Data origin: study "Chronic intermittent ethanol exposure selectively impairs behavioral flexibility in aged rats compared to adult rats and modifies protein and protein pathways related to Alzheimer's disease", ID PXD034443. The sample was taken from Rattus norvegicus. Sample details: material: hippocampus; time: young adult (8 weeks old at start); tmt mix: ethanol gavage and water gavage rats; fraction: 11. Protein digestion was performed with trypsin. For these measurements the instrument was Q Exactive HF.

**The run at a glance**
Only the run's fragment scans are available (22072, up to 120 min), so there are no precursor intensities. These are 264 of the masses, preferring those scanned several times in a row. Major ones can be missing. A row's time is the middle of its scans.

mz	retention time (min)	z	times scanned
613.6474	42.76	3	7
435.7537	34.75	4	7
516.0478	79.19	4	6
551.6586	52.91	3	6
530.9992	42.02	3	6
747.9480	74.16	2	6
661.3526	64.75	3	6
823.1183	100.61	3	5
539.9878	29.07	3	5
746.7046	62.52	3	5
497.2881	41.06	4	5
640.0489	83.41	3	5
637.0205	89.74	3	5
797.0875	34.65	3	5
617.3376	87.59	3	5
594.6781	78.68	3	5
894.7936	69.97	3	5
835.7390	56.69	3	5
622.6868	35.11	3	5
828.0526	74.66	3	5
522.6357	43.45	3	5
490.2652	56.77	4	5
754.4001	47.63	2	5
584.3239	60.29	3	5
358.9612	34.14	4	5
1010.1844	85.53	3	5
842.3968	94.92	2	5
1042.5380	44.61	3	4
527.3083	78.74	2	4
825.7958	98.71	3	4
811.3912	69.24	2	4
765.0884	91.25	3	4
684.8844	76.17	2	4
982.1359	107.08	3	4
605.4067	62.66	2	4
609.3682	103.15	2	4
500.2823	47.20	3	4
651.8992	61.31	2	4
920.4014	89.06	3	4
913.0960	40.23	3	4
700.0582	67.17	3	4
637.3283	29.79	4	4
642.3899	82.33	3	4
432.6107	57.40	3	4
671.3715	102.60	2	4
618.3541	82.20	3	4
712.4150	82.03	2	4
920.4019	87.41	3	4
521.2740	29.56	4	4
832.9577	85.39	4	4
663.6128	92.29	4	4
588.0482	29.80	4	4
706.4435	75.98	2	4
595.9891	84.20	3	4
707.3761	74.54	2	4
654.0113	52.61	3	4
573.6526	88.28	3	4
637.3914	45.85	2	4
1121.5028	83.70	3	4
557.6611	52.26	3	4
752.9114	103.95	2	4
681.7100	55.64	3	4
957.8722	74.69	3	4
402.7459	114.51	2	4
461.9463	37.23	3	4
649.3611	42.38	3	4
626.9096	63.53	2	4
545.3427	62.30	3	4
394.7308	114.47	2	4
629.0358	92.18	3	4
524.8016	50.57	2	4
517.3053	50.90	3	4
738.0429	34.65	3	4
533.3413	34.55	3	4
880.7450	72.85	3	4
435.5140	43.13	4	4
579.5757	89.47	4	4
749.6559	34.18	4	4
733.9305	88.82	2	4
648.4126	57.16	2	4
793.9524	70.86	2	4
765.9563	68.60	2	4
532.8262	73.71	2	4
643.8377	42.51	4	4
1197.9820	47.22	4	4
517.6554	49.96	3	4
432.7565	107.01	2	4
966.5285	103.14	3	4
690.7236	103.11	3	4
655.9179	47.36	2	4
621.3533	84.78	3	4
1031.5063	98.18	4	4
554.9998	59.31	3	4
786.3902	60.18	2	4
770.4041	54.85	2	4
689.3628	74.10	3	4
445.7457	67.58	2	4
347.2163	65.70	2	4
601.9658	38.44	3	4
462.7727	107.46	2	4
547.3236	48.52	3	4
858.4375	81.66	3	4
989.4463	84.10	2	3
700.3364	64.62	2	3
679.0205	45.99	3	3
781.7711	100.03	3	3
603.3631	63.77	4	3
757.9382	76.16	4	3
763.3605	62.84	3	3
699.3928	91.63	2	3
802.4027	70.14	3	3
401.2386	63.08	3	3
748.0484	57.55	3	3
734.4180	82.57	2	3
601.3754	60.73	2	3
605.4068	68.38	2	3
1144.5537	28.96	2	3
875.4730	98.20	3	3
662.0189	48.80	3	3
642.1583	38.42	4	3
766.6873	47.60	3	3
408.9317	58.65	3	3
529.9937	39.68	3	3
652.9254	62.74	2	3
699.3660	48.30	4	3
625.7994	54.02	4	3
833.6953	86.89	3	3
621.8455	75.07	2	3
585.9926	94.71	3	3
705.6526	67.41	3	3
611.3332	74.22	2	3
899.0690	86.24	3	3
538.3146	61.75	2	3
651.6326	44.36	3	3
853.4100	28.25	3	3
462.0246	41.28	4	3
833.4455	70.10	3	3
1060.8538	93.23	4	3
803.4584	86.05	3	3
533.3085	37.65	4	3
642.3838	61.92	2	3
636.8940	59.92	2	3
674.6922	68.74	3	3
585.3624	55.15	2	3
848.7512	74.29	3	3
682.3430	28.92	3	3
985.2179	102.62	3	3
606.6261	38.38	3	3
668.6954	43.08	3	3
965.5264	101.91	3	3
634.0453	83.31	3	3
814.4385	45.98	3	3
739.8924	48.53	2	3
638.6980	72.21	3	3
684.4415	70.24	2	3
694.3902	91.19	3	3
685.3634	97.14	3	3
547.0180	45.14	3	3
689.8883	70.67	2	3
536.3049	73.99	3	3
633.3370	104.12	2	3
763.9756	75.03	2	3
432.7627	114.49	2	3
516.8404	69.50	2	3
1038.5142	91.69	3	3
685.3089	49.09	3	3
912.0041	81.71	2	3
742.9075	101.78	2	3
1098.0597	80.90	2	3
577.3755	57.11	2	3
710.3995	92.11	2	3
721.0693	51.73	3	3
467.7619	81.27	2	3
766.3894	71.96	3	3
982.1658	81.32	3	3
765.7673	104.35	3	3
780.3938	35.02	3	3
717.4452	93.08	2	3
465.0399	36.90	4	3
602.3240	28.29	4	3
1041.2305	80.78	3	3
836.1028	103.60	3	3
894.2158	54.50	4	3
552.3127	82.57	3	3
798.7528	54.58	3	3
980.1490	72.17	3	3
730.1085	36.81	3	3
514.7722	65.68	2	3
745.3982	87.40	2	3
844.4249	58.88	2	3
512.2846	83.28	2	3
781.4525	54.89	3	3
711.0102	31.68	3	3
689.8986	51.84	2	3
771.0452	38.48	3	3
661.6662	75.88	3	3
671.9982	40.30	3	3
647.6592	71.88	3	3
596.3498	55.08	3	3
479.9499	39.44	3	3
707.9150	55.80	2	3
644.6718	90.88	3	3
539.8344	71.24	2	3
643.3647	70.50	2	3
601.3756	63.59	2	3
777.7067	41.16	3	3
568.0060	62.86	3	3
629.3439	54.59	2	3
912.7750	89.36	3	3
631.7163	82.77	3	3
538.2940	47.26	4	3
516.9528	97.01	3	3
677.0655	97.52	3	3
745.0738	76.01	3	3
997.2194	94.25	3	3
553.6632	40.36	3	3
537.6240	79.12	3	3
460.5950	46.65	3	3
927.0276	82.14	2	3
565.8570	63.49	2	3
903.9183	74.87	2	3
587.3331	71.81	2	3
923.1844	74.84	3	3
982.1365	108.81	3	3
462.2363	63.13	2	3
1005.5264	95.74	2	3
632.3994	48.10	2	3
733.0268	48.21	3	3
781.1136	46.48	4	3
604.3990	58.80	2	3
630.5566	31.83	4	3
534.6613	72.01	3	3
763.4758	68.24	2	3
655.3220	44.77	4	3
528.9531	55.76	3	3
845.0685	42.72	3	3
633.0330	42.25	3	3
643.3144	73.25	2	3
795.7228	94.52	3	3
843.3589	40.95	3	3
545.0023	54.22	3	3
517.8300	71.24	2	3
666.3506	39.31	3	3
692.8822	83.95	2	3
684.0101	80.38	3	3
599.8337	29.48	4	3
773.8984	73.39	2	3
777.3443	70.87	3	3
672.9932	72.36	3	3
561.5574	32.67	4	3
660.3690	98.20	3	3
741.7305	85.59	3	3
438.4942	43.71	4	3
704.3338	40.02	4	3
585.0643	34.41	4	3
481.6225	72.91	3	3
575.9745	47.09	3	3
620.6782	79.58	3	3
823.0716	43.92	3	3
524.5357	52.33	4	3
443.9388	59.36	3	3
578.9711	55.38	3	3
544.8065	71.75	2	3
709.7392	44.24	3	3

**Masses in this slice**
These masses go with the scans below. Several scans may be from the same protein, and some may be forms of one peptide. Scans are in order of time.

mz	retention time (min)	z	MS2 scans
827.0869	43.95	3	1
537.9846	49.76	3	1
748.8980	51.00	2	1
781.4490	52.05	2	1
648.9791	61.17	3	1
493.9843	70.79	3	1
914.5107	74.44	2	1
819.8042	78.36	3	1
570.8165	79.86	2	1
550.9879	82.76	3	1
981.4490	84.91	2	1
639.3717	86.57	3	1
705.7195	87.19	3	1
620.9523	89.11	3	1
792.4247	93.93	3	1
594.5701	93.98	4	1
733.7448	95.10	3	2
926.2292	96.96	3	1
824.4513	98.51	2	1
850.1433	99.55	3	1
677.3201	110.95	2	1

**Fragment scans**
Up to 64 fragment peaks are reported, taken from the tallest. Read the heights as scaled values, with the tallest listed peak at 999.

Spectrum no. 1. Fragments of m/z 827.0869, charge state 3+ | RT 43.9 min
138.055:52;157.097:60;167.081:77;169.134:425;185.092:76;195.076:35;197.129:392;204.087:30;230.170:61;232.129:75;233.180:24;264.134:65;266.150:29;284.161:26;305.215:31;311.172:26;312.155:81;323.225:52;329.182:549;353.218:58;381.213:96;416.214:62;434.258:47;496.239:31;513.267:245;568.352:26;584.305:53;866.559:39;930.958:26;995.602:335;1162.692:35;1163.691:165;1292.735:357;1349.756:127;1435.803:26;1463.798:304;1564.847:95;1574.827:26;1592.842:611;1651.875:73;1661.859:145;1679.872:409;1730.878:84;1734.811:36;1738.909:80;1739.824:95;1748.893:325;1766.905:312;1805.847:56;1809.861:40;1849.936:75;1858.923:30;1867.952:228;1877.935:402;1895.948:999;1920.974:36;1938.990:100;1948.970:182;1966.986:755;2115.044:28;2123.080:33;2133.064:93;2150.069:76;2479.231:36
Matched peaks:
- 232.13: y2
- 329.18: y3
- 416.21: y4
- 513.27: y5
- 584.31: y6
- 434.26: b1
- 866.56: b2
- 995.60: b3
- 1163.69: b5
- 1292.74: b6
- 1349.76: b7
- 1463.80: b8
- 1592.84: b9
- 1679.87: b10
- 1766.91: b11
- 1895.95: b12
- 1966.99: b13
- 311.17: y3-18
- 312.16: y3-17
- 496.24: y5-17
- 1574.83: b9-18
- 1661.86: b10-18
- 1748.89: b11-18
- 1877.94: b12-18
- 1948.97: b13-18
- 2133.06: b15-18
- 1435.80: a8
- 1564.85: a9
- 1651.88: a10
- 1738.91: a11
- 1867.95: a12
- 1938.99: a13
- 2479.23: prec
- 157.10: PS-28 internal
- 167.08: PS-18 internal
- 169.13: PV-28 internal
- 185.09: PS internal
- 197.13: PV internal
- 266.15: SPV-18 internal
- 284.16: SPV internal
- 381.21: PSPV internal
- 305.22: intact tag
Sequence: (tmtpro)-EK(tmtpro)EPAEGNESSEAPSPVN
Estimated confidence: near certain
Source protein: Neuronal cell adhesion molecule (Nrcam, A0ABK0LAY2)

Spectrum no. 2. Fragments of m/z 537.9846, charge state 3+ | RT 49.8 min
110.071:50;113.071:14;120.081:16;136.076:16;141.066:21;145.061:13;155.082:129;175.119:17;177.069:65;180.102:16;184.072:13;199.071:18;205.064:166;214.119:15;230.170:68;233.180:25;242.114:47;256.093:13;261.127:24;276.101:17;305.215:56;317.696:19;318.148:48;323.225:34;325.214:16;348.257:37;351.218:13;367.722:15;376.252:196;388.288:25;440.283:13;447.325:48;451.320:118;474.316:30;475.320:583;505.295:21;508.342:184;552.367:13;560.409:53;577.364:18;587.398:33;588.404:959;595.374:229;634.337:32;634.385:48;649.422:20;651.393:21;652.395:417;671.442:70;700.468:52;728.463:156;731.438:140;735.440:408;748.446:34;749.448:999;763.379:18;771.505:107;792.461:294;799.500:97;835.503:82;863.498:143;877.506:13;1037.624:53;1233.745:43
Matched peaks:
- 451.32: y1
- 508.34: y2
- 595.37: y3
- 652.40: y4
- 749.45: y5
- 877.51: y7
- 376.25: b1
- 475.32: b2
- 588.40: b3
- 735.44: b4
- 792.46: b5
- 863.50: b6
- 577.36: y3-18
- 634.39: y4-18
- 317.70: y4-18^2
- 731.44: y5-18
- 671.44: b4-64
- 728.46: b5-64
- 799.50: b6-64
- 348.26: a1
- 447.33: a2
- 560.41: a3
- 835.50: a6
- 145.06: GS internal
- 155.08: PG internal
- 177.07: M(ox)G-28 internal
- 205.06: M(ox)G internal
- 242.11: PGS internal
- 261.13: IM(ox) internal
- 276.10: M(ox)GA internal
- 318.15: IM(ox)G internal
- 305.22: intact tag
Sequence: (tmtpro)-AVIM(ox)GAPGSGK(tmtpro)
Estimated confidence: near certain
Source protein: GTP:AMP phosphotransferase AK3, mitochondrial (Ak3, A0A8I6G902)

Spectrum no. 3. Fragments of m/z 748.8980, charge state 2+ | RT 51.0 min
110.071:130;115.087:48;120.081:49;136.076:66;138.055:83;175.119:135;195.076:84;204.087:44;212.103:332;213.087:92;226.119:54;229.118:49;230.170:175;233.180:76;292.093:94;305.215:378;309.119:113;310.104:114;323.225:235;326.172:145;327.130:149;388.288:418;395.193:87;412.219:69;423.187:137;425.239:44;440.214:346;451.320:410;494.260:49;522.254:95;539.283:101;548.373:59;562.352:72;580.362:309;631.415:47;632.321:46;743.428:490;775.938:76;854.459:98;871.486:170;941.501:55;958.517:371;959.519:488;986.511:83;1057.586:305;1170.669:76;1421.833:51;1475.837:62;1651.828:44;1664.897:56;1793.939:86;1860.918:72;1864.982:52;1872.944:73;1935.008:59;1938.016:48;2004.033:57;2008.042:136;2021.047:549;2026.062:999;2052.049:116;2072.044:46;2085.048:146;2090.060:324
Matched peaks:
- 451.32: y1
- 580.36: y2
- 743.43: y3
- 871.49: y4
- 958.52: y5
- 1057.59: y6
- 1170.67: y7
- 212.10: b2
- 327.13: b3
- 440.21: b4
- 539.28: b5
- 562.35: y2-18
- 854.46: y4-17
- 195.08: b2-17
- 309.12: b3-18
- 310.10: b3-17
- 423.19: b4-17
- 522.25: b5-17
- 412.22: a4
- 326.17: PDL internal
- 425.24: PDLV internal
- 136.08: immonium Y
- 305.22: intact tag
Sequence: NPDLVSQYEK(tmtpro)
Estimated confidence: near certain
Source protein: Archaemetzincin-2 (Amz2, Q400C7)

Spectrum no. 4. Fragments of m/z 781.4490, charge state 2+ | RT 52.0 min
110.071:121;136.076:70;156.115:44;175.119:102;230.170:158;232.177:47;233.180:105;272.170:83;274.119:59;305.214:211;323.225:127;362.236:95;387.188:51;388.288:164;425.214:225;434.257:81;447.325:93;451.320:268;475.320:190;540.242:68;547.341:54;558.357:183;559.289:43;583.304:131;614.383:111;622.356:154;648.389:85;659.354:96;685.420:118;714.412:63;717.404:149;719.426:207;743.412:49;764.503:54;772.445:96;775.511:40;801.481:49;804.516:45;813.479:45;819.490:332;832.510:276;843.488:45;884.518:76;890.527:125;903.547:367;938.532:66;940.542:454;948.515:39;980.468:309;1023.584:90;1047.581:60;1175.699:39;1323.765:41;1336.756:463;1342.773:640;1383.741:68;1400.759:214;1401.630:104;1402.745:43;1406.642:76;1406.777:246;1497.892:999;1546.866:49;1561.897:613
Matched peaks:
- 451.32: y1
- 614.38: y2
- 685.42: y3
- 843.49: y5
- 940.54: y6
- 362.24: b1
- 475.32: b2
- 622.36: b3
- 948.52: b7
- 1023.58: y7-64
- 558.36: b3-64
- 813.48: b6-64
- 884.52: b7-64
- 1047.58: b8-64
- 447.33: a2
- 772.45: prec-18^2
- 1561.90: prec
- 136.08: immonium Y
- 305.21: intact tag
Sequence: (tmtpro)-GLM(ox)PGTAYK(tmtpro)
Estimated confidence: near certain
Source protein: Neuronal cell adhesion molecule (Nrcam, A0ABK0LAY2)

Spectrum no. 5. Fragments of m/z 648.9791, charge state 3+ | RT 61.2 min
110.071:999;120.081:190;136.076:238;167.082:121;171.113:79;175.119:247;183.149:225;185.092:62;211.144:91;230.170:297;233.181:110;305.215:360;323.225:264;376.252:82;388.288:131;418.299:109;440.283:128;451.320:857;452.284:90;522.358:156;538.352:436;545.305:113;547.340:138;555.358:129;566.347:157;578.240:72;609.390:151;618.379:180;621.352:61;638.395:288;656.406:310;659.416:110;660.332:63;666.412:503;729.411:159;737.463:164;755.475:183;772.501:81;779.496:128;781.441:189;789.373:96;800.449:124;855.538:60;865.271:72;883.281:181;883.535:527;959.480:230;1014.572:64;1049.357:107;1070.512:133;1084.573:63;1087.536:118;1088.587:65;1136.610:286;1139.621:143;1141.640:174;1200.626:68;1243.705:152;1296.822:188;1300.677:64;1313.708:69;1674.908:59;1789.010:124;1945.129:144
Matched peaks:
- 451.32: y1
- 538.35: y2
- 609.39: y3
- 666.41: y4
- 779.50: y5
- 883.28: b8
- 865.27: b8-18
- 1049.36: b10-18
- 305.22: intact tag
Sequence: MSDSMDTDPSVLGASK(tmtpro)
Estimated confidence: very likely
Source protein: Ras-related protein Rab-3B (Rab3b, Q63941)

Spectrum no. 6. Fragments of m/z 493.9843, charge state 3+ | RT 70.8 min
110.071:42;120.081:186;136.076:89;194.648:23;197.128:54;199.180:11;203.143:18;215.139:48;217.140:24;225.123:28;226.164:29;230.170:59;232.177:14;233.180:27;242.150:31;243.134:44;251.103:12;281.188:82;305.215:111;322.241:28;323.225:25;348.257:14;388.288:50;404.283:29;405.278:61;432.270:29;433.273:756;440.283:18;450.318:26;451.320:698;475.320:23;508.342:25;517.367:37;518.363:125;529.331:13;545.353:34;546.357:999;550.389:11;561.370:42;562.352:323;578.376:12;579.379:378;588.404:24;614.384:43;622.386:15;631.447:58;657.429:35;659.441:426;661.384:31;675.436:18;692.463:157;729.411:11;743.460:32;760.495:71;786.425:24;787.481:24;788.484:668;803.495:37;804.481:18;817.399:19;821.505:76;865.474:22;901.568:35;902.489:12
Matched peaks:
- 451.32: y1
- 226.16: y1^2
- 579.38: y2
- 692.46: y3
- 821.51: y4
- 433.27: b1
- 546.36: b2
- 659.44: b3
- 788.48: b4
- 901.57: b5
- 561.37: y2-18
- 562.35: y2-17
- 675.44: y3-17
- 803.50: y4-18
- 804.48: y4-17
- 529.33: b2-17
- 405.28: a1
- 518.36: a2
- 631.45: a3
- 215.14: LE-28 internal
- 225.12: LE-18 internal
- 242.15: LQ internal
- 243.13: LE internal
- 305.22: intact tag
Sequence: (tmtpro)-QLLELQK(tmtpro)
Estimated confidence: very likely
Lower-ranked matches: (tmtpro)-QLLEIQK(tmtpro) (long shot)
Source protein: Snurportin-1 (Snupn, Q68FP5)

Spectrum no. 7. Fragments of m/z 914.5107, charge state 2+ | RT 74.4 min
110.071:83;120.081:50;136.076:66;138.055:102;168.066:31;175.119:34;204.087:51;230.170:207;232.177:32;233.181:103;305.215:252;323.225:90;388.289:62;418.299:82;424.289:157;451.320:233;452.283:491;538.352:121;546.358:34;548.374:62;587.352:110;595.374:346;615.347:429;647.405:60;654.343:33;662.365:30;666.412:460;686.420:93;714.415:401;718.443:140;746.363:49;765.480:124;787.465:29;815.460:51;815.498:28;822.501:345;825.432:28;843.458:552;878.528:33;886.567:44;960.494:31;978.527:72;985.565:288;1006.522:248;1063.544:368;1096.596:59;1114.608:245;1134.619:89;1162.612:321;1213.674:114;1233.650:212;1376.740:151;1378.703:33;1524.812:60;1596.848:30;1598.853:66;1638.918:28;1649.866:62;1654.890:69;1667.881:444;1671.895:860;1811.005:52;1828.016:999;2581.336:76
Matched peaks:
- 451.32: y1
- 538.35: y2
- 595.37: y3
- 666.41: y4
- 765.48: y5
- 822.50: y6
- 985.57: y7
- 1114.61: y8
- 1213.67: y9
- 1376.74: y10
- 452.28: b1
- 615.35: b2
- 714.42: b3
- 843.46: b4
- 1006.52: b5
- 1063.54: b6
- 1162.61: b7
- 1233.65: b8
- 1096.60: y8-18
- 424.29: a1
- 587.35: a2
- 686.42: a3
- 815.46: a4
- 978.53: a5
- 1134.62: a7
- 1828.02: prec
- 120.08: immonium F
- 136.08: immonium Y
- 305.22: intact tag
Sequence: (tmtpro)-FYVEYGVAGSK(tmtpro)
Estimated confidence: near certain
Source protein: Neuronal cell adhesion molecule (Nrcam, A0ABK0LAY2)

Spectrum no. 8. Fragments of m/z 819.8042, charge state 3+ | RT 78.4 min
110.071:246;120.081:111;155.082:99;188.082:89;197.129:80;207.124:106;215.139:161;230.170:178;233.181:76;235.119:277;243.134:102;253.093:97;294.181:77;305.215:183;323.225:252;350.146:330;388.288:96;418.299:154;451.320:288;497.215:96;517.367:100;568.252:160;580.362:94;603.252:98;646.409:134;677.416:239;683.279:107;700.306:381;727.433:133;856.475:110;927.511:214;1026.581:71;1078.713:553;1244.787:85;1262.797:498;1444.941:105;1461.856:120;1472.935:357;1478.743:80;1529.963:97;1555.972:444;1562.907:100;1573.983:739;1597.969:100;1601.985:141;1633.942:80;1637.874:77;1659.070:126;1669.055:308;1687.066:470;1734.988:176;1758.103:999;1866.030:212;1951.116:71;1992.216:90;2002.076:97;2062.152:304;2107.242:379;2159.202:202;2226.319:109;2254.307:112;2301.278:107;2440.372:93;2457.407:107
Matched peaks:
- 603.25: y5
- 700.31: y6
- 418.30: b1
- 517.37: b2
- 646.41: b3
- 1078.71: b4
- 1262.80: b6
- 1472.94: b8
- 1573.98: b9
- 1687.07: b10
- 1758.10: b11
- 1992.22: b13
- 2107.24: b14
- 2254.31: b15
- 683.28: y6-17
- 1244.79: b6-18
- 1555.97: b9-18
- 1669.06: b10-18
- 1444.94: a8
- 1659.07: a10
- 2226.32: a15
- 2457.41: prec
- 197.13: LT-18 internal
- 207.12: PH-28 internal
- 215.14: LT internal
- 235.12: PH internal
- 253.09: HD internal
- 350.15: PHD internal
- 497.22: PHDF internal
- 568.25: PHDFA internal
- 110.07: immonium H
- 120.08: immonium F
- 305.22: intact tag
Sequence: (tmtpro)-LVEK(tmtpro)PSPLTLAPHDFAN
Estimated confidence: near certain
Source protein: Coatomer subunit beta (Copb1, P23514)

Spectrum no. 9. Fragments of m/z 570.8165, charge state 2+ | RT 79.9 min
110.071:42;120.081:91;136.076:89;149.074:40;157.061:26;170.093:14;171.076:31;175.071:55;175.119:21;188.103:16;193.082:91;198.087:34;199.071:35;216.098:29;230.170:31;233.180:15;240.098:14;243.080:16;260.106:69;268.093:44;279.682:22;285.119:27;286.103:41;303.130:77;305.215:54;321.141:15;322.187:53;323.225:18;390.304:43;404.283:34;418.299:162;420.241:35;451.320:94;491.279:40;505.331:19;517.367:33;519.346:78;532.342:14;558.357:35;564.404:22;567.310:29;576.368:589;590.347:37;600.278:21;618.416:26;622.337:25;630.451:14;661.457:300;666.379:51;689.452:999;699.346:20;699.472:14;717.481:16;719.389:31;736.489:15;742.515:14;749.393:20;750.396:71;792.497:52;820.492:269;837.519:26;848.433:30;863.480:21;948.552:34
Matched peaks:
- 193.08: y2
- 321.14: y3
- 418.30: b1
- 519.35: b2
- 576.37: b3
- 689.45: b4
- 820.49: b5
- 948.55: b6
- 175.07: y2-18
- 303.13: y3-18
- 558.36: b3-18
- 390.30: a1
- 661.46: a4
- 792.50: a5
- 188.10: QS-28 internal
- 198.09: QS-18 internal
- 216.10: QS internal
- 260.11: MQ internal
- 305.22: intact tag
Sequence: (tmtpro)-LTGLMQSS
Estimated confidence: near certain
Source protein: Regulator of G-protein signaling 6 (Rgs6, A0A8I6GJP9)

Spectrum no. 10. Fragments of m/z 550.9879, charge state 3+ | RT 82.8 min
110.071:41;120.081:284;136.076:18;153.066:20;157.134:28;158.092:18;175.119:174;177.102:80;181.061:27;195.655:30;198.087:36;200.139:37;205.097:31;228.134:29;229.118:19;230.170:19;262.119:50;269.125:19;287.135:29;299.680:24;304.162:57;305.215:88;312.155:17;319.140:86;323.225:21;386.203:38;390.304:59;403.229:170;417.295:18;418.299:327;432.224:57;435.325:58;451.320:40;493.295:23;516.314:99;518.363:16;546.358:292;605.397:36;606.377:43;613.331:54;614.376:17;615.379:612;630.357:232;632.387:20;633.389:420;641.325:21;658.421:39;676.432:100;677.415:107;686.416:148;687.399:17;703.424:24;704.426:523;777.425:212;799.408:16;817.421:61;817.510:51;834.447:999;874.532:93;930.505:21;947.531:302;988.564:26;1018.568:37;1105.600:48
Matched peaks:
- 175.12: y1
- 304.16: y2
- 403.23: y3
- 516.31: y4
- 630.36: y5
- 777.43: y6
- 834.45: y7
- 947.53: y8
- 1018.57: y9
- 1105.60: y10
- 418.30: b1
- 546.36: b2
- 633.39: b3
- 704.43: b4
- 817.51: b5
- 874.53: b6
- 158.09: y1-17
- 287.14: y2-17
- 386.20: y3-17
- 613.33: y5-17
- 817.42: y7-17
- 930.51: y8-17
- 615.38: b3-18
- 686.42: b4-18
- 687.40: b4-17
- 390.30: a1
- 518.36: a2
- 605.40: a3
- 676.43: a4
- 177.10: GF-28 internal
- 200.14: NI-28 internal
- 205.10: GF internal
- 228.13: NI internal
- 229.12: VE internal
- 262.12: FN internal
- 319.14: GFN internal
- 432.22: IGFN internal
- 120.08: immonium F
- 305.22: intact tag
Sequence: (tmtpro)-LQSAIGFNIVER
Estimated confidence: near certain
Source protein: Archaemetzincin-2 (Amz2, Q400C7)

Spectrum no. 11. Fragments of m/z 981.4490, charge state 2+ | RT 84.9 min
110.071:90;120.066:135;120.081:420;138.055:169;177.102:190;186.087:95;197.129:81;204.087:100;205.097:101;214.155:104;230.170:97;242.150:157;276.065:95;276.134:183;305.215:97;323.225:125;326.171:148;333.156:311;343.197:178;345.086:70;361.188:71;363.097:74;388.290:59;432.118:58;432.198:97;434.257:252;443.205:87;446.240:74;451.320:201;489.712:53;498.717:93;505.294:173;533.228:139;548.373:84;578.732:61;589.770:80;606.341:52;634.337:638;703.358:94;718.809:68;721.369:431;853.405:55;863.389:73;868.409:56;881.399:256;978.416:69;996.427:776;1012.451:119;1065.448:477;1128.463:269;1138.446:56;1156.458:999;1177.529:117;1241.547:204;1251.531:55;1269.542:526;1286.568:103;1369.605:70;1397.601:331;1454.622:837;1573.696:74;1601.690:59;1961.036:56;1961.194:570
Matched peaks:
- 120.07: y1
- 434.26: b1
- 505.29: b2
- 634.34: b3
- 721.37: b4
- 881.40: b5
- 996.43: b6
- 1156.46: b7
- 1269.54: b8
- 1397.60: b9
- 1454.62: b10
- 1601.69: b11
- 343.20: y3-18
- 703.36: b4-18
- 863.39: b5-18
- 978.42: b6-18
- 1138.45: b7-18
- 1251.53: b8-18
- 606.34: a3
- 853.41: a5
- 1128.46: a7
- 1241.55: a8
- 1369.61: a9
- 1573.70: a11
- 177.10: GF-28 internal
- 186.09: QG internal
- 205.10: GF internal
- 214.16: LQ-28 internal
- 242.15: LQ internal
- 276.07: C(cam)D internal
- 276.13: FQ internal
- 333.16: QGF internal
- 345.09: SC(cam)D-18 internal
- 363.10: SC(cam)D internal
- 446.24: LQGF internal
- 120.08: immonium F
- 305.22: intact tag
Sequence: (tmtpro)-EAESC(cam)DC(cam)LQGFQLT
Estimated confidence: near certain
Source protein: Tubulin beta-4B chain (Tubb4b, Q6P9T8) (or a close relative)

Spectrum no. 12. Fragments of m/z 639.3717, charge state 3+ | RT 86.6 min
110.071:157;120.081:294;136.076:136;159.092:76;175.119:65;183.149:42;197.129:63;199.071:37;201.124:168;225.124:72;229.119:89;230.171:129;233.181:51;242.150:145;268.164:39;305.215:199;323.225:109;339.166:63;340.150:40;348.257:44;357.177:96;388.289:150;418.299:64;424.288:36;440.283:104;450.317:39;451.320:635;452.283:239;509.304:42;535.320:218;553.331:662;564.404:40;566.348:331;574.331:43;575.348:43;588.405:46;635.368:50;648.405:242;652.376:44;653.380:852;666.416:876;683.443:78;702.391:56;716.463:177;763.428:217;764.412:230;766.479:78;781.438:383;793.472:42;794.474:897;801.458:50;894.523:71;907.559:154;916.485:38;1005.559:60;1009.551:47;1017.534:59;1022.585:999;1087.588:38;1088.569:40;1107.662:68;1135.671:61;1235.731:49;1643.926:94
Matched peaks:
- 451.32: y1
- 566.35: y2
- 653.38: y3
- 781.44: y4
- 894.52: y5
- 1009.55: y6
- 452.28: b1
- 553.33: b2
- 666.42: b3
- 794.47: b4
- 907.56: b5
- 1022.59: b6
- 1135.67: b7
- 635.37: y3-18
- 763.43: y4-18
- 764.41: y4-17
- 535.32: b2-18
- 648.41: b3-18
- 1005.56: b6-17
- 424.29: a1
- 766.48: a4
- 201.12: LD-28 internal
- 229.12: LD internal
- 242.15: LQ internal
- 357.18: QLD internal
- 120.08: immonium F
- 305.22: intact tag
Sequence: (tmtpro)-FTLQLDIQSDK(tmtpro)
Estimated confidence: near certain
Source protein: Ubiquitin carboxyl-terminal hydrolase 10 (Usp10, Q3KR59)

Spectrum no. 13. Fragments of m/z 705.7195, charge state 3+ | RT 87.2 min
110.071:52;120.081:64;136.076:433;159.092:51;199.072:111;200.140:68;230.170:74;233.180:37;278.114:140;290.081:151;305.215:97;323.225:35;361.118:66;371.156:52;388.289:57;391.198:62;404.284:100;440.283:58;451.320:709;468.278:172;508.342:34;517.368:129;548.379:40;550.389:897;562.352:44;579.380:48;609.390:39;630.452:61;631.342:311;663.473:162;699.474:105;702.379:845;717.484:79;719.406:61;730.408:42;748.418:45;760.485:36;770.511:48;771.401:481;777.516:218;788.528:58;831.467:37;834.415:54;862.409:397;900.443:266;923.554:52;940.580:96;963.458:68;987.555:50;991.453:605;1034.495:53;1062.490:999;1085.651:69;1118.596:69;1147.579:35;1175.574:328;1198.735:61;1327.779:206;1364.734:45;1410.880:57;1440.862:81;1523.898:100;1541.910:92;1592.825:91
Matched peaks:
- 451.32: y1
- 550.39: y2
- 663.47: y3
- 777.52: y4
- 940.58: y5
- 468.28: b1
- 631.34: b2
- 702.38: b3
- 862.41: b4
- 991.45: b5
- 1062.49: b6
- 1175.57: b7
- 760.49: y4-17
- 923.55: y5-17
- 440.28: a1
- 834.42: a4
- 963.46: a5
- 1034.50: a6
- 1147.58: a7
- 278.11: YN internal
- 290.08: C(cam)E internal
- 361.12: AC(cam)E internal
- 391.20: LYN internal
- 136.08: immonium Y
- 305.22: intact tag
Sequence: (tmtpro)-YYAC(cam)EALYNIVK(tmtpro)
Estimated confidence: near certain
Source protein: Protein VAC14 homolog (Vac14, Q80W92)

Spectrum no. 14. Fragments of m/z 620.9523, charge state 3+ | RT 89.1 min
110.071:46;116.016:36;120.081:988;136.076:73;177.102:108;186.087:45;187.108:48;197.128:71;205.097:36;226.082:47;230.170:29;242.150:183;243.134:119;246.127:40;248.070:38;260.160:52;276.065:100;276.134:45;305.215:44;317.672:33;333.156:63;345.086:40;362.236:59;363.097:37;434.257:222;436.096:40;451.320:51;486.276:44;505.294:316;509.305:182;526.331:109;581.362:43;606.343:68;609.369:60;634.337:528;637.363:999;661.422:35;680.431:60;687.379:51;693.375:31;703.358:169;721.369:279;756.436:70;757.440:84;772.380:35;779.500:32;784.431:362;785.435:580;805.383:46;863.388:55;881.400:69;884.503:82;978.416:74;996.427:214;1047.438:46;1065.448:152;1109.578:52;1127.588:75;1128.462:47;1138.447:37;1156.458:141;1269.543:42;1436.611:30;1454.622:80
Against scan 11, the neutral mass is about 101.05 Da lighter. Recurring here: that scan's b2, b3, b4, b5, b6, b7, b8 and b10.
Matched peaks:
- 260.16: y2
- 434.26: b1
- 505.29: b2
- 634.34: b3
- 721.37: b4
- 881.40: b5
- 996.43: b6
- 1156.46: b7
- 1269.54: b8
- 1454.62: b10
- 242.15: y2-18
- 243.13: y2-17
- 703.36: b4-18
- 863.39: b5-18
- 978.42: b6-18
- 1138.45: b7-18
- 1436.61: b10-18
- 606.34: a3
- 693.38: a4
- 1128.46: a7
- 177.10: GF-28 internal
- 186.09: QG internal
- 205.10: GF internal
- 248.07: SC(cam) internal
- 276.07: C(cam)D internal
- 276.13: FQ internal
- 333.16: QGF internal
- 345.09: SC(cam)D-18 internal
- 363.10: SC(cam)D internal
- 436.10: C(cam)DC(cam) internal
- 120.08: immonium F
- 305.22: intact tag
Sequence: (tmtpro)-EAESC(cam)DC(cam)LQGFQL
Estimated confidence: near certain
Source protein: Tubulin beta-4B chain (Tubb4b, Q6P9T8) (or a close relative)

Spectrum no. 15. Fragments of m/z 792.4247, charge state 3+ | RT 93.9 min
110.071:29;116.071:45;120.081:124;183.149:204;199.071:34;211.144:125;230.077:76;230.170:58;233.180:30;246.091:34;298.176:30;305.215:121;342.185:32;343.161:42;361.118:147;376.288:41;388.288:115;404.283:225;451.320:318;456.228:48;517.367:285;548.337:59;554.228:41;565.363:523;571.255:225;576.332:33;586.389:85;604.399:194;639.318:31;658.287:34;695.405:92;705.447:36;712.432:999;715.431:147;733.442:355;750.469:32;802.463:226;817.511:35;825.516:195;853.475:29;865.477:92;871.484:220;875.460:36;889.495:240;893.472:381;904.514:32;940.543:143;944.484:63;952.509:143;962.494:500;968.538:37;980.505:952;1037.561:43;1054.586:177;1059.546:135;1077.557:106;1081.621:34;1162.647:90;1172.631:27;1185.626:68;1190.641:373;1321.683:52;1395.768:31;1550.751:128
Matched peaks:
- 451.32: y1
- 565.36: y2
- 712.43: y3
- 825.52: y4
- 940.54: y5
- 1054.59: y6
- 1185.63: y7
- 1395.77: y9
- 404.28: b1
- 517.37: b2
- 604.40: b3
- 733.44: b4
- 893.47: b5
- 980.51: b6
- 1077.56: b7
- 1190.64: b8
- 1321.68: b9
- 1550.75: b11
- 548.34: y2-17
- 695.41: y3-17
- 1037.56: y6-17
- 586.39: b3-18
- 715.43: b4-18
- 875.46: b5-18
- 962.49: b6-18
- 1059.55: b7-18
- 1172.63: b8-18
- 376.29: a1
- 705.45: a4
- 865.48: a5
- 952.51: a6
- 1162.65: a8
- 183.15: PL-28 internal
- 211.14: PL internal
- 230.08: ND internal
- 246.09: MN internal
- 298.18: SPL internal
- 342.19: PLM internal
- 343.16: NDI internal
- 361.12: MND internal
- 456.23: PLMN internal
- 571.26: PLMND internal
- 120.08: immonium F
- 305.22: intact tag
Sequence: (tmtpro)-VLSEC(cam)SPLMNDIFNK(tmtpro)
Estimated confidence: near certain
Source protein: Coatomer subunit beta (Copb1, P23514)

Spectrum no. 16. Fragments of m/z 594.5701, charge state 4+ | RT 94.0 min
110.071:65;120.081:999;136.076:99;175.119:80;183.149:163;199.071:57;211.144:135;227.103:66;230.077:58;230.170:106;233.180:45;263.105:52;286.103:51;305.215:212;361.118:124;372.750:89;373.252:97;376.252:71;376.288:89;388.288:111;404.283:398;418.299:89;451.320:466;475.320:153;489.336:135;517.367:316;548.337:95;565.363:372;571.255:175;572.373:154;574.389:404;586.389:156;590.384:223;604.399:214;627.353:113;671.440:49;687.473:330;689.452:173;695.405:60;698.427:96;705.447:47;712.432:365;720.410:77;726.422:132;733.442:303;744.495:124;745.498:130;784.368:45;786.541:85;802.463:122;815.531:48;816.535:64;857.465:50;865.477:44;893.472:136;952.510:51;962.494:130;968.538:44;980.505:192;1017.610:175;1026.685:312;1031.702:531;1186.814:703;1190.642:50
Same neutral mass as scan 15, in a different charge state and at about the same time. Shared peaks include that scan's b3, b4, b5, b6, b8, y1, y2 and y3.
Matched peaks:
- 451.32: y1
- 565.36: y2
- 712.43: y3
- 404.28: b1
- 517.37: b2
- 604.40: b3
- 733.44: b4
- 893.47: b5
- 980.51: b6
- 1190.64: b8
- 548.34: y2-17
- 695.41: y3-17
- 586.39: b3-18
- 962.49: b6-18
- 376.29: a1
- 705.45: a4
- 865.48: a5
- 952.51: a6
- 361.12: MND internal
- 571.26: PLMND internal
- 120.08: immonium F
- 305.22: intact tag
Sequence: (tmtpro)-VLSEC(cam)SPLMNDIFNK(tmtpro)
Estimated confidence: near certain
Source protein: Coatomer subunit beta (Copb1, P23514)

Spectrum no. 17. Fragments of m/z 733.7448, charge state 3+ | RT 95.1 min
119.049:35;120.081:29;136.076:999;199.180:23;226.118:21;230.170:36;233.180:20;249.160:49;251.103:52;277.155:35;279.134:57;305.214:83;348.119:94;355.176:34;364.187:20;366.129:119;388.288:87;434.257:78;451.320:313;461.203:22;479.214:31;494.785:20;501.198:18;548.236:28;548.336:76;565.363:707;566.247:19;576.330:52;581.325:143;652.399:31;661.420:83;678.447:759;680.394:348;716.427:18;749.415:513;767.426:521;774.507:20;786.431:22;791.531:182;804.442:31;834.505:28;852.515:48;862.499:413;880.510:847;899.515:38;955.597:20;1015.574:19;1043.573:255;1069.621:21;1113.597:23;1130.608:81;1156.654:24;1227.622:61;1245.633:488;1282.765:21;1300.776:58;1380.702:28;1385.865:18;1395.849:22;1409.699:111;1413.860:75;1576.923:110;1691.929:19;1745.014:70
Matched peaks:
- 451.32: y1
- 565.36: y2
- 678.45: y3
- 791.53: y4
- 1069.62: y6
- 1156.65: y7
- 434.26: b1
- 581.33: b2
- 680.39: b3
- 767.43: b4
- 880.51: b5
- 1043.57: b6
- 1130.61: b7
- 1245.63: b8
- 548.34: y2-17
- 661.42: y3-17
- 774.51: y4-17
- 749.42: b4-18
- 862.50: b5-18
- 1227.62: b8-18
- 652.40: a3
- 852.52: a5
- 1015.57: a6
- 249.16: LY-28 internal
- 251.10: YS internal
- 277.16: LY internal
- 348.12: YSD-18 internal
- 364.19: SLY internal
- 366.13: YSD internal
- 479.21: LYSD internal
- 120.08: immonium F
- 136.08: immonium Y
- 305.21: intact tag
Sequence: (tmtpro)-EFVSLYSDYILNK(tmtpro)
Estimated confidence: near certain
Source protein: Ubiquitin-protein ligase E3A (Ube3a, A0ABK0L068)

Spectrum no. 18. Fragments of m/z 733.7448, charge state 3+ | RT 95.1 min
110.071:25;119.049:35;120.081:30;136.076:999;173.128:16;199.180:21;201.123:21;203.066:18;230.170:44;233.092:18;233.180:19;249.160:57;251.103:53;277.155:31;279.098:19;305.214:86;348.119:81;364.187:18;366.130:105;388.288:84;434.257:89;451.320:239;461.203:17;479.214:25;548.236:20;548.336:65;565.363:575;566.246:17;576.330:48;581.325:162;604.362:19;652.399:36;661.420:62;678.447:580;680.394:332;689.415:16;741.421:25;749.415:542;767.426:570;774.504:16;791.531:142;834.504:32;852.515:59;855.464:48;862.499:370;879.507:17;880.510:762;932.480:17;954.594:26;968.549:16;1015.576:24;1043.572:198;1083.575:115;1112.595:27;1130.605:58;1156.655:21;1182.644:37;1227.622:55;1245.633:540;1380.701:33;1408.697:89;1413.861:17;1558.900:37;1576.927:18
The same precursor as scan 17 and at about the same time. Shared peaks include scan 17's b6, b7, b8, y1, y2, y3, y4 and y7.
Matched peaks:
- 451.32: y1
- 565.36: y2
- 678.45: y3
- 791.53: y4
- 954.59: y5
- 1156.66: y7
- 434.26: b1
- 581.33: b2
- 680.39: b3
- 767.43: b4
- 880.51: b5
- 1043.57: b6
- 1130.61: b7
- 1245.63: b8
- 1408.70: b9
- 548.34: y2-17
- 661.42: y3-17
- 774.50: y4-17
- 749.42: b4-18
- 862.50: b5-18
- 1112.60: b7-18
- 1227.62: b8-18
- 652.40: a3
- 852.52: a5
- 1015.58: a6
- 1380.70: a9
- 173.13: SL-28 internal
- 201.12: SL internal
- 203.07: SD internal
- 233.09: YS-18 internal
- 249.16: LY-28 internal
- 251.10: YS internal
- 277.16: LY internal
- 279.10: DY internal
- 348.12: YSD-18 internal
- 364.19: SLY internal
- 366.13: YSD internal
- 479.21: LYSD internal
- 120.08: immonium F
- 136.08: immonium Y
- 305.21: intact tag
Sequence: (tmtpro)-EFVSLYSDYILNK(tmtpro)
Estimated confidence: near certain
Source protein: Ubiquitin-protein ligase E3A (Ube3a, A0ABK0L068)

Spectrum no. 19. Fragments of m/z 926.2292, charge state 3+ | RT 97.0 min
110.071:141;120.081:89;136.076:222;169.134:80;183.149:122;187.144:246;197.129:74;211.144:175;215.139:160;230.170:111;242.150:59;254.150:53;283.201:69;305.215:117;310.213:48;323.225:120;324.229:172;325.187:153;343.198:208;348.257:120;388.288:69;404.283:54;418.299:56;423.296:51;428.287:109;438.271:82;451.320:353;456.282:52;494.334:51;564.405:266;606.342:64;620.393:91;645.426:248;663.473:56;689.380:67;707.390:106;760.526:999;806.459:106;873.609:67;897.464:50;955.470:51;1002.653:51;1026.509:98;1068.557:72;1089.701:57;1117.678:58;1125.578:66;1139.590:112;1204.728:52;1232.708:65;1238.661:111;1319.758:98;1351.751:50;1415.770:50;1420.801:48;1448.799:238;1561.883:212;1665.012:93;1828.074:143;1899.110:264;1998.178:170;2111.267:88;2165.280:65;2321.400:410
Matched peaks:
- 451.32: y1
- 564.41: y2
- 663.47: y3
- 760.53: y4
- 873.61: y5
- 1002.65: y6
- 1117.68: y7
- 1232.71: y8
- 1665.01: y9
- 1828.07: y10
- 1899.11: y11
- 1998.18: y12
- 2111.27: y13
- 2321.40: y15
- 215.14: b2
- 343.20: b4
- 456.28: b5
- 197.13: b2-18
- 325.19: b4-18
- 438.27: b5-18
- 187.14: a2
- 428.29: a5
- 183.15: LP-28 internal
- 211.14: LP internal
- 242.15: LAG internal
- 310.21: IPV internal
- 324.23: LPL internal
- 423.30: PLLV internal
- 494.33: PLLVA internal
- 136.08: immonium Y
- 305.22: intact tag
Sequence: TLAGLPLLVAYK(tmtpro)DDEIPVLK(tmtpro)
Estimated confidence: near certain
Source protein: Eukaryotic translation initiation factor 5B (Eif5b, B2GUV7)

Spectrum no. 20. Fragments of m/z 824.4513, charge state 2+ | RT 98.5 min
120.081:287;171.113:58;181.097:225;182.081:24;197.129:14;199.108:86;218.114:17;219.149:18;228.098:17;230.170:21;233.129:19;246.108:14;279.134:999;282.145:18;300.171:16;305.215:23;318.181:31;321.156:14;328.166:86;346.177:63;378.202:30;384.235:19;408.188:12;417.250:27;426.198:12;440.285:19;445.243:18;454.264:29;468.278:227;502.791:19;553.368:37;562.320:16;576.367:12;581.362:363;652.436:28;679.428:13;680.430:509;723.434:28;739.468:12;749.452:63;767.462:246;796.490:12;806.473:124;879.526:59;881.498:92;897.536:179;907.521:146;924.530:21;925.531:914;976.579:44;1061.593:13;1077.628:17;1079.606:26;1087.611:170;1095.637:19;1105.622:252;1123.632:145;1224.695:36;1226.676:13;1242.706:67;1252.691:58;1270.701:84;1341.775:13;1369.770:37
Matched peaks:
- 182.08: y1
- 279.13: y2
- 378.20: y3
- 468.28: b1
- 581.36: b2
- 680.43: b3
- 767.46: b4
- 925.53: b6
- 1123.63: b8
- 1270.70: b9
- 1369.77: b10
- 749.45: b4-18
- 806.47: b5-18
- 907.52: b6-18
- 1105.62: b8-18
- 1252.69: b9-18
- 440.29: a1
- 553.37: a2
- 652.44: a3
- 739.47: a4
- 897.54: a6
- 1095.64: a8
- 1242.71: a9
- 1341.78: a10
- 171.11: TP-28 internal
- 181.10: TP-18 internal
- 197.13: VP internal
- 199.11: TP internal
- 228.10: SGT-18 internal
- 246.11: SGT internal
- 328.17: PTF-18 internal
- 346.18: PTF internal
- 445.24: PTFV internal
- 120.08: immonium F
- 305.22: intact tag
Sequence: (tmtpro)-YIVSGTPTFVPY
Estimated confidence: near certain
Source protein: Neuronal cell adhesion molecule (Nrcam, A0ABK0LAY2)

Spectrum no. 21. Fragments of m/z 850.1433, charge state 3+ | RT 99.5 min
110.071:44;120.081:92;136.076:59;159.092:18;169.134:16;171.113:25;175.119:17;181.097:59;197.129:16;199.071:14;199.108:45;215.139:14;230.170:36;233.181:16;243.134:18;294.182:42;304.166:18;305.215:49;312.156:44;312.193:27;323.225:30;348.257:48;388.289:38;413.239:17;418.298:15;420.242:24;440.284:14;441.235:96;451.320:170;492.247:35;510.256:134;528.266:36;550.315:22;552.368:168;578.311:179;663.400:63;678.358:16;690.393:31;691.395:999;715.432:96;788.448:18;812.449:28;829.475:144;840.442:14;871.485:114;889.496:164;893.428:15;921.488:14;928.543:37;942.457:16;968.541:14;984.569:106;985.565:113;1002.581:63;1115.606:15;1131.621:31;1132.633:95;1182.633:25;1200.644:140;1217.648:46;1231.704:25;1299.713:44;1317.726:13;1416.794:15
Matched peaks:
- 451.32: y1
- 552.37: y2
- 715.43: y3
- 829.48: y4
- 928.54: y5
- 985.57: y6
- 1132.63: y7
- 1231.70: y8
- 420.24: b1
- 578.31: b3
- 691.40: b4
- 788.45: b5
- 889.50: b6
- 1002.58: b7
- 1131.62: b8
- 1317.73: b10
- 1416.79: b11
- 812.45: y4-17
- 968.54: y6-17
- 1115.61: y7-17
- 871.49: b6-18
- 984.57: b7-18
- 1200.64: b9-18
- 1299.71: b10-18
- 550.32: a3
- 663.40: a4
- 171.11: PT-28 internal
- 181.10: PT-18 internal
- 197.13: TL-18 internal
- 199.11: PT internal
- 215.14: TL internal
- 243.13: LE internal
- 294.18: IPT-18 internal
- 304.17: VFG internal
- 312.19: IPT internal
- 441.24: PTLE internal
- 528.27: PTLES internal
- 120.08: immonium F
- 136.08: immonium Y
- 305.22: intact tag
Sequence: (tmtpro)-DSAIPTLESVVFGVNYTK(tmtpro)
Estimated confidence: near certain
Source protein: Family with sequence similarity 135, member A (Fam135a, A0A8I5ZQV8)

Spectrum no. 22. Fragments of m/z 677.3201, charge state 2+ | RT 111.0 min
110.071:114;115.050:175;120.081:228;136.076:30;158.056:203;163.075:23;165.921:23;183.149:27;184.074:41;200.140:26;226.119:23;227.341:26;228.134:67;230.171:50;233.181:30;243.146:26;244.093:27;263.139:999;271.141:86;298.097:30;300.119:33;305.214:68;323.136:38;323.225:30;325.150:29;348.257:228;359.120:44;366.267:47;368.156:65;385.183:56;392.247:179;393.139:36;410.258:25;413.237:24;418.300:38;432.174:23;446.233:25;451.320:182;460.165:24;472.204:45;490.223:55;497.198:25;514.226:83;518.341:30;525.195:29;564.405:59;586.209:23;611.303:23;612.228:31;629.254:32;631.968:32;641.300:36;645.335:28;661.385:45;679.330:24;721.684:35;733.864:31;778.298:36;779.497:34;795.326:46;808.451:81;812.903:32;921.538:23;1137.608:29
Matched peaks: no assignments
Sequence: none found

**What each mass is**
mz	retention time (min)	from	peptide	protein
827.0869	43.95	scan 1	(tmtpro)-EK(tmtpro)EPAEGNESSEAPSPVN	Nrcam
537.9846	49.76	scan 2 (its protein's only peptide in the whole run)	(tmtpro)-AVIM(ox)GAPGSGK(tmtpro)	Ak3 (rests on one peptide)
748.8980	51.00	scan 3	NPDLVSQYEK(tmtpro)	Amz2
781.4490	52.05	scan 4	(tmtpro)-GLM(ox)PGTAYK(tmtpro)	Nrcam
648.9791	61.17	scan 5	MSDSMDTDPSVLGASK(tmtpro)	Rab3b
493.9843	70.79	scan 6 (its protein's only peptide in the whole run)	(tmtpro)-QLLELQK(tmtpro)	Snupn (rests on one peptide)
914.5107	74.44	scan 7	(tmtpro)-FYVEYGVAGSK(tmtpro)	Nrcam
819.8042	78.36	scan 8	(tmtpro)-LVEK(tmtpro)PSPLTLAPHDFAN	Copb1
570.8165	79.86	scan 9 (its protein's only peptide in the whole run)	(tmtpro)-LTGLMQSS	Rgs6 (rests on one peptide)
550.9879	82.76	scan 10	(tmtpro)-LQSAIGFNIVER	Amz2
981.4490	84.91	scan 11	(tmtpro)-EAESC(cam)DC(cam)LQGFQLT	Tubb4b (or a close relative)
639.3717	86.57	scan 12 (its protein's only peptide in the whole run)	(tmtpro)-FTLQLDIQSDK(tmtpro)	Usp10 (rests on one peptide)
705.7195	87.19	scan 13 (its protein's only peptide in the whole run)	(tmtpro)-YYAC(cam)EALYNIVK(tmtpro)	Vac14 (rests on one peptide)
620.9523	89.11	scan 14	(tmtpro)-EAESC(cam)DC(cam)LQGFQL	Tubb4b (or a close relative)
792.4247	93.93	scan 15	(tmtpro)-VLSEC(cam)SPLMNDIFNK(tmtpro)	Copb1
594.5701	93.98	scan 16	(tmtpro)-VLSEC(cam)SPLMNDIFNK(tmtpro)	Copb1
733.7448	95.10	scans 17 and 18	(tmtpro)-EFVSLYSDYILNK(tmtpro)	Ube3a
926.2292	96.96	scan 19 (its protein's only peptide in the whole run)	TLAGLPLLVAYK(tmtpro)DDEIPVLK(tmtpro)	Eif5b (rests on one peptide)
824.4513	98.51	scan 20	(tmtpro)-YIVSGTPTFVPY	Nrcam
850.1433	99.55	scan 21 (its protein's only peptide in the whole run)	(tmtpro)-DSAIPTLESVVFGVNYTK(tmtpro)	Fam135a (rests on one peptide)
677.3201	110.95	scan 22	unknown	-

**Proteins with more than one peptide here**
- Scans 1, 4, 7 and 20: 4 peptides of Neuronal cell adhesion molecule (Nrcam, A0ABK0LAY2). These scans cover residues 806-817, 1096-1106, 1125-1133 and 1285-1302 of its 1308 residues.
- Scans 3 and 10: 2 peptides of Archaemetzincin-2 (Amz2, Q400C7). These scans cover residues 19-28 and 296-307 of its 359 residues.
- Scans 8, 15 and 16: 2 peptides of Coatomer subunit beta (Copb1, P23514). These scans cover residues 619-633 and 768-784 of its 953 residues.
- Scans 11 and 14: 2 peptides of Tubulin beta-4B chain (Tubb4b, Q6P9T8). These scans cover residues 123-136 of its 445 residues. Each could also come from a close relative.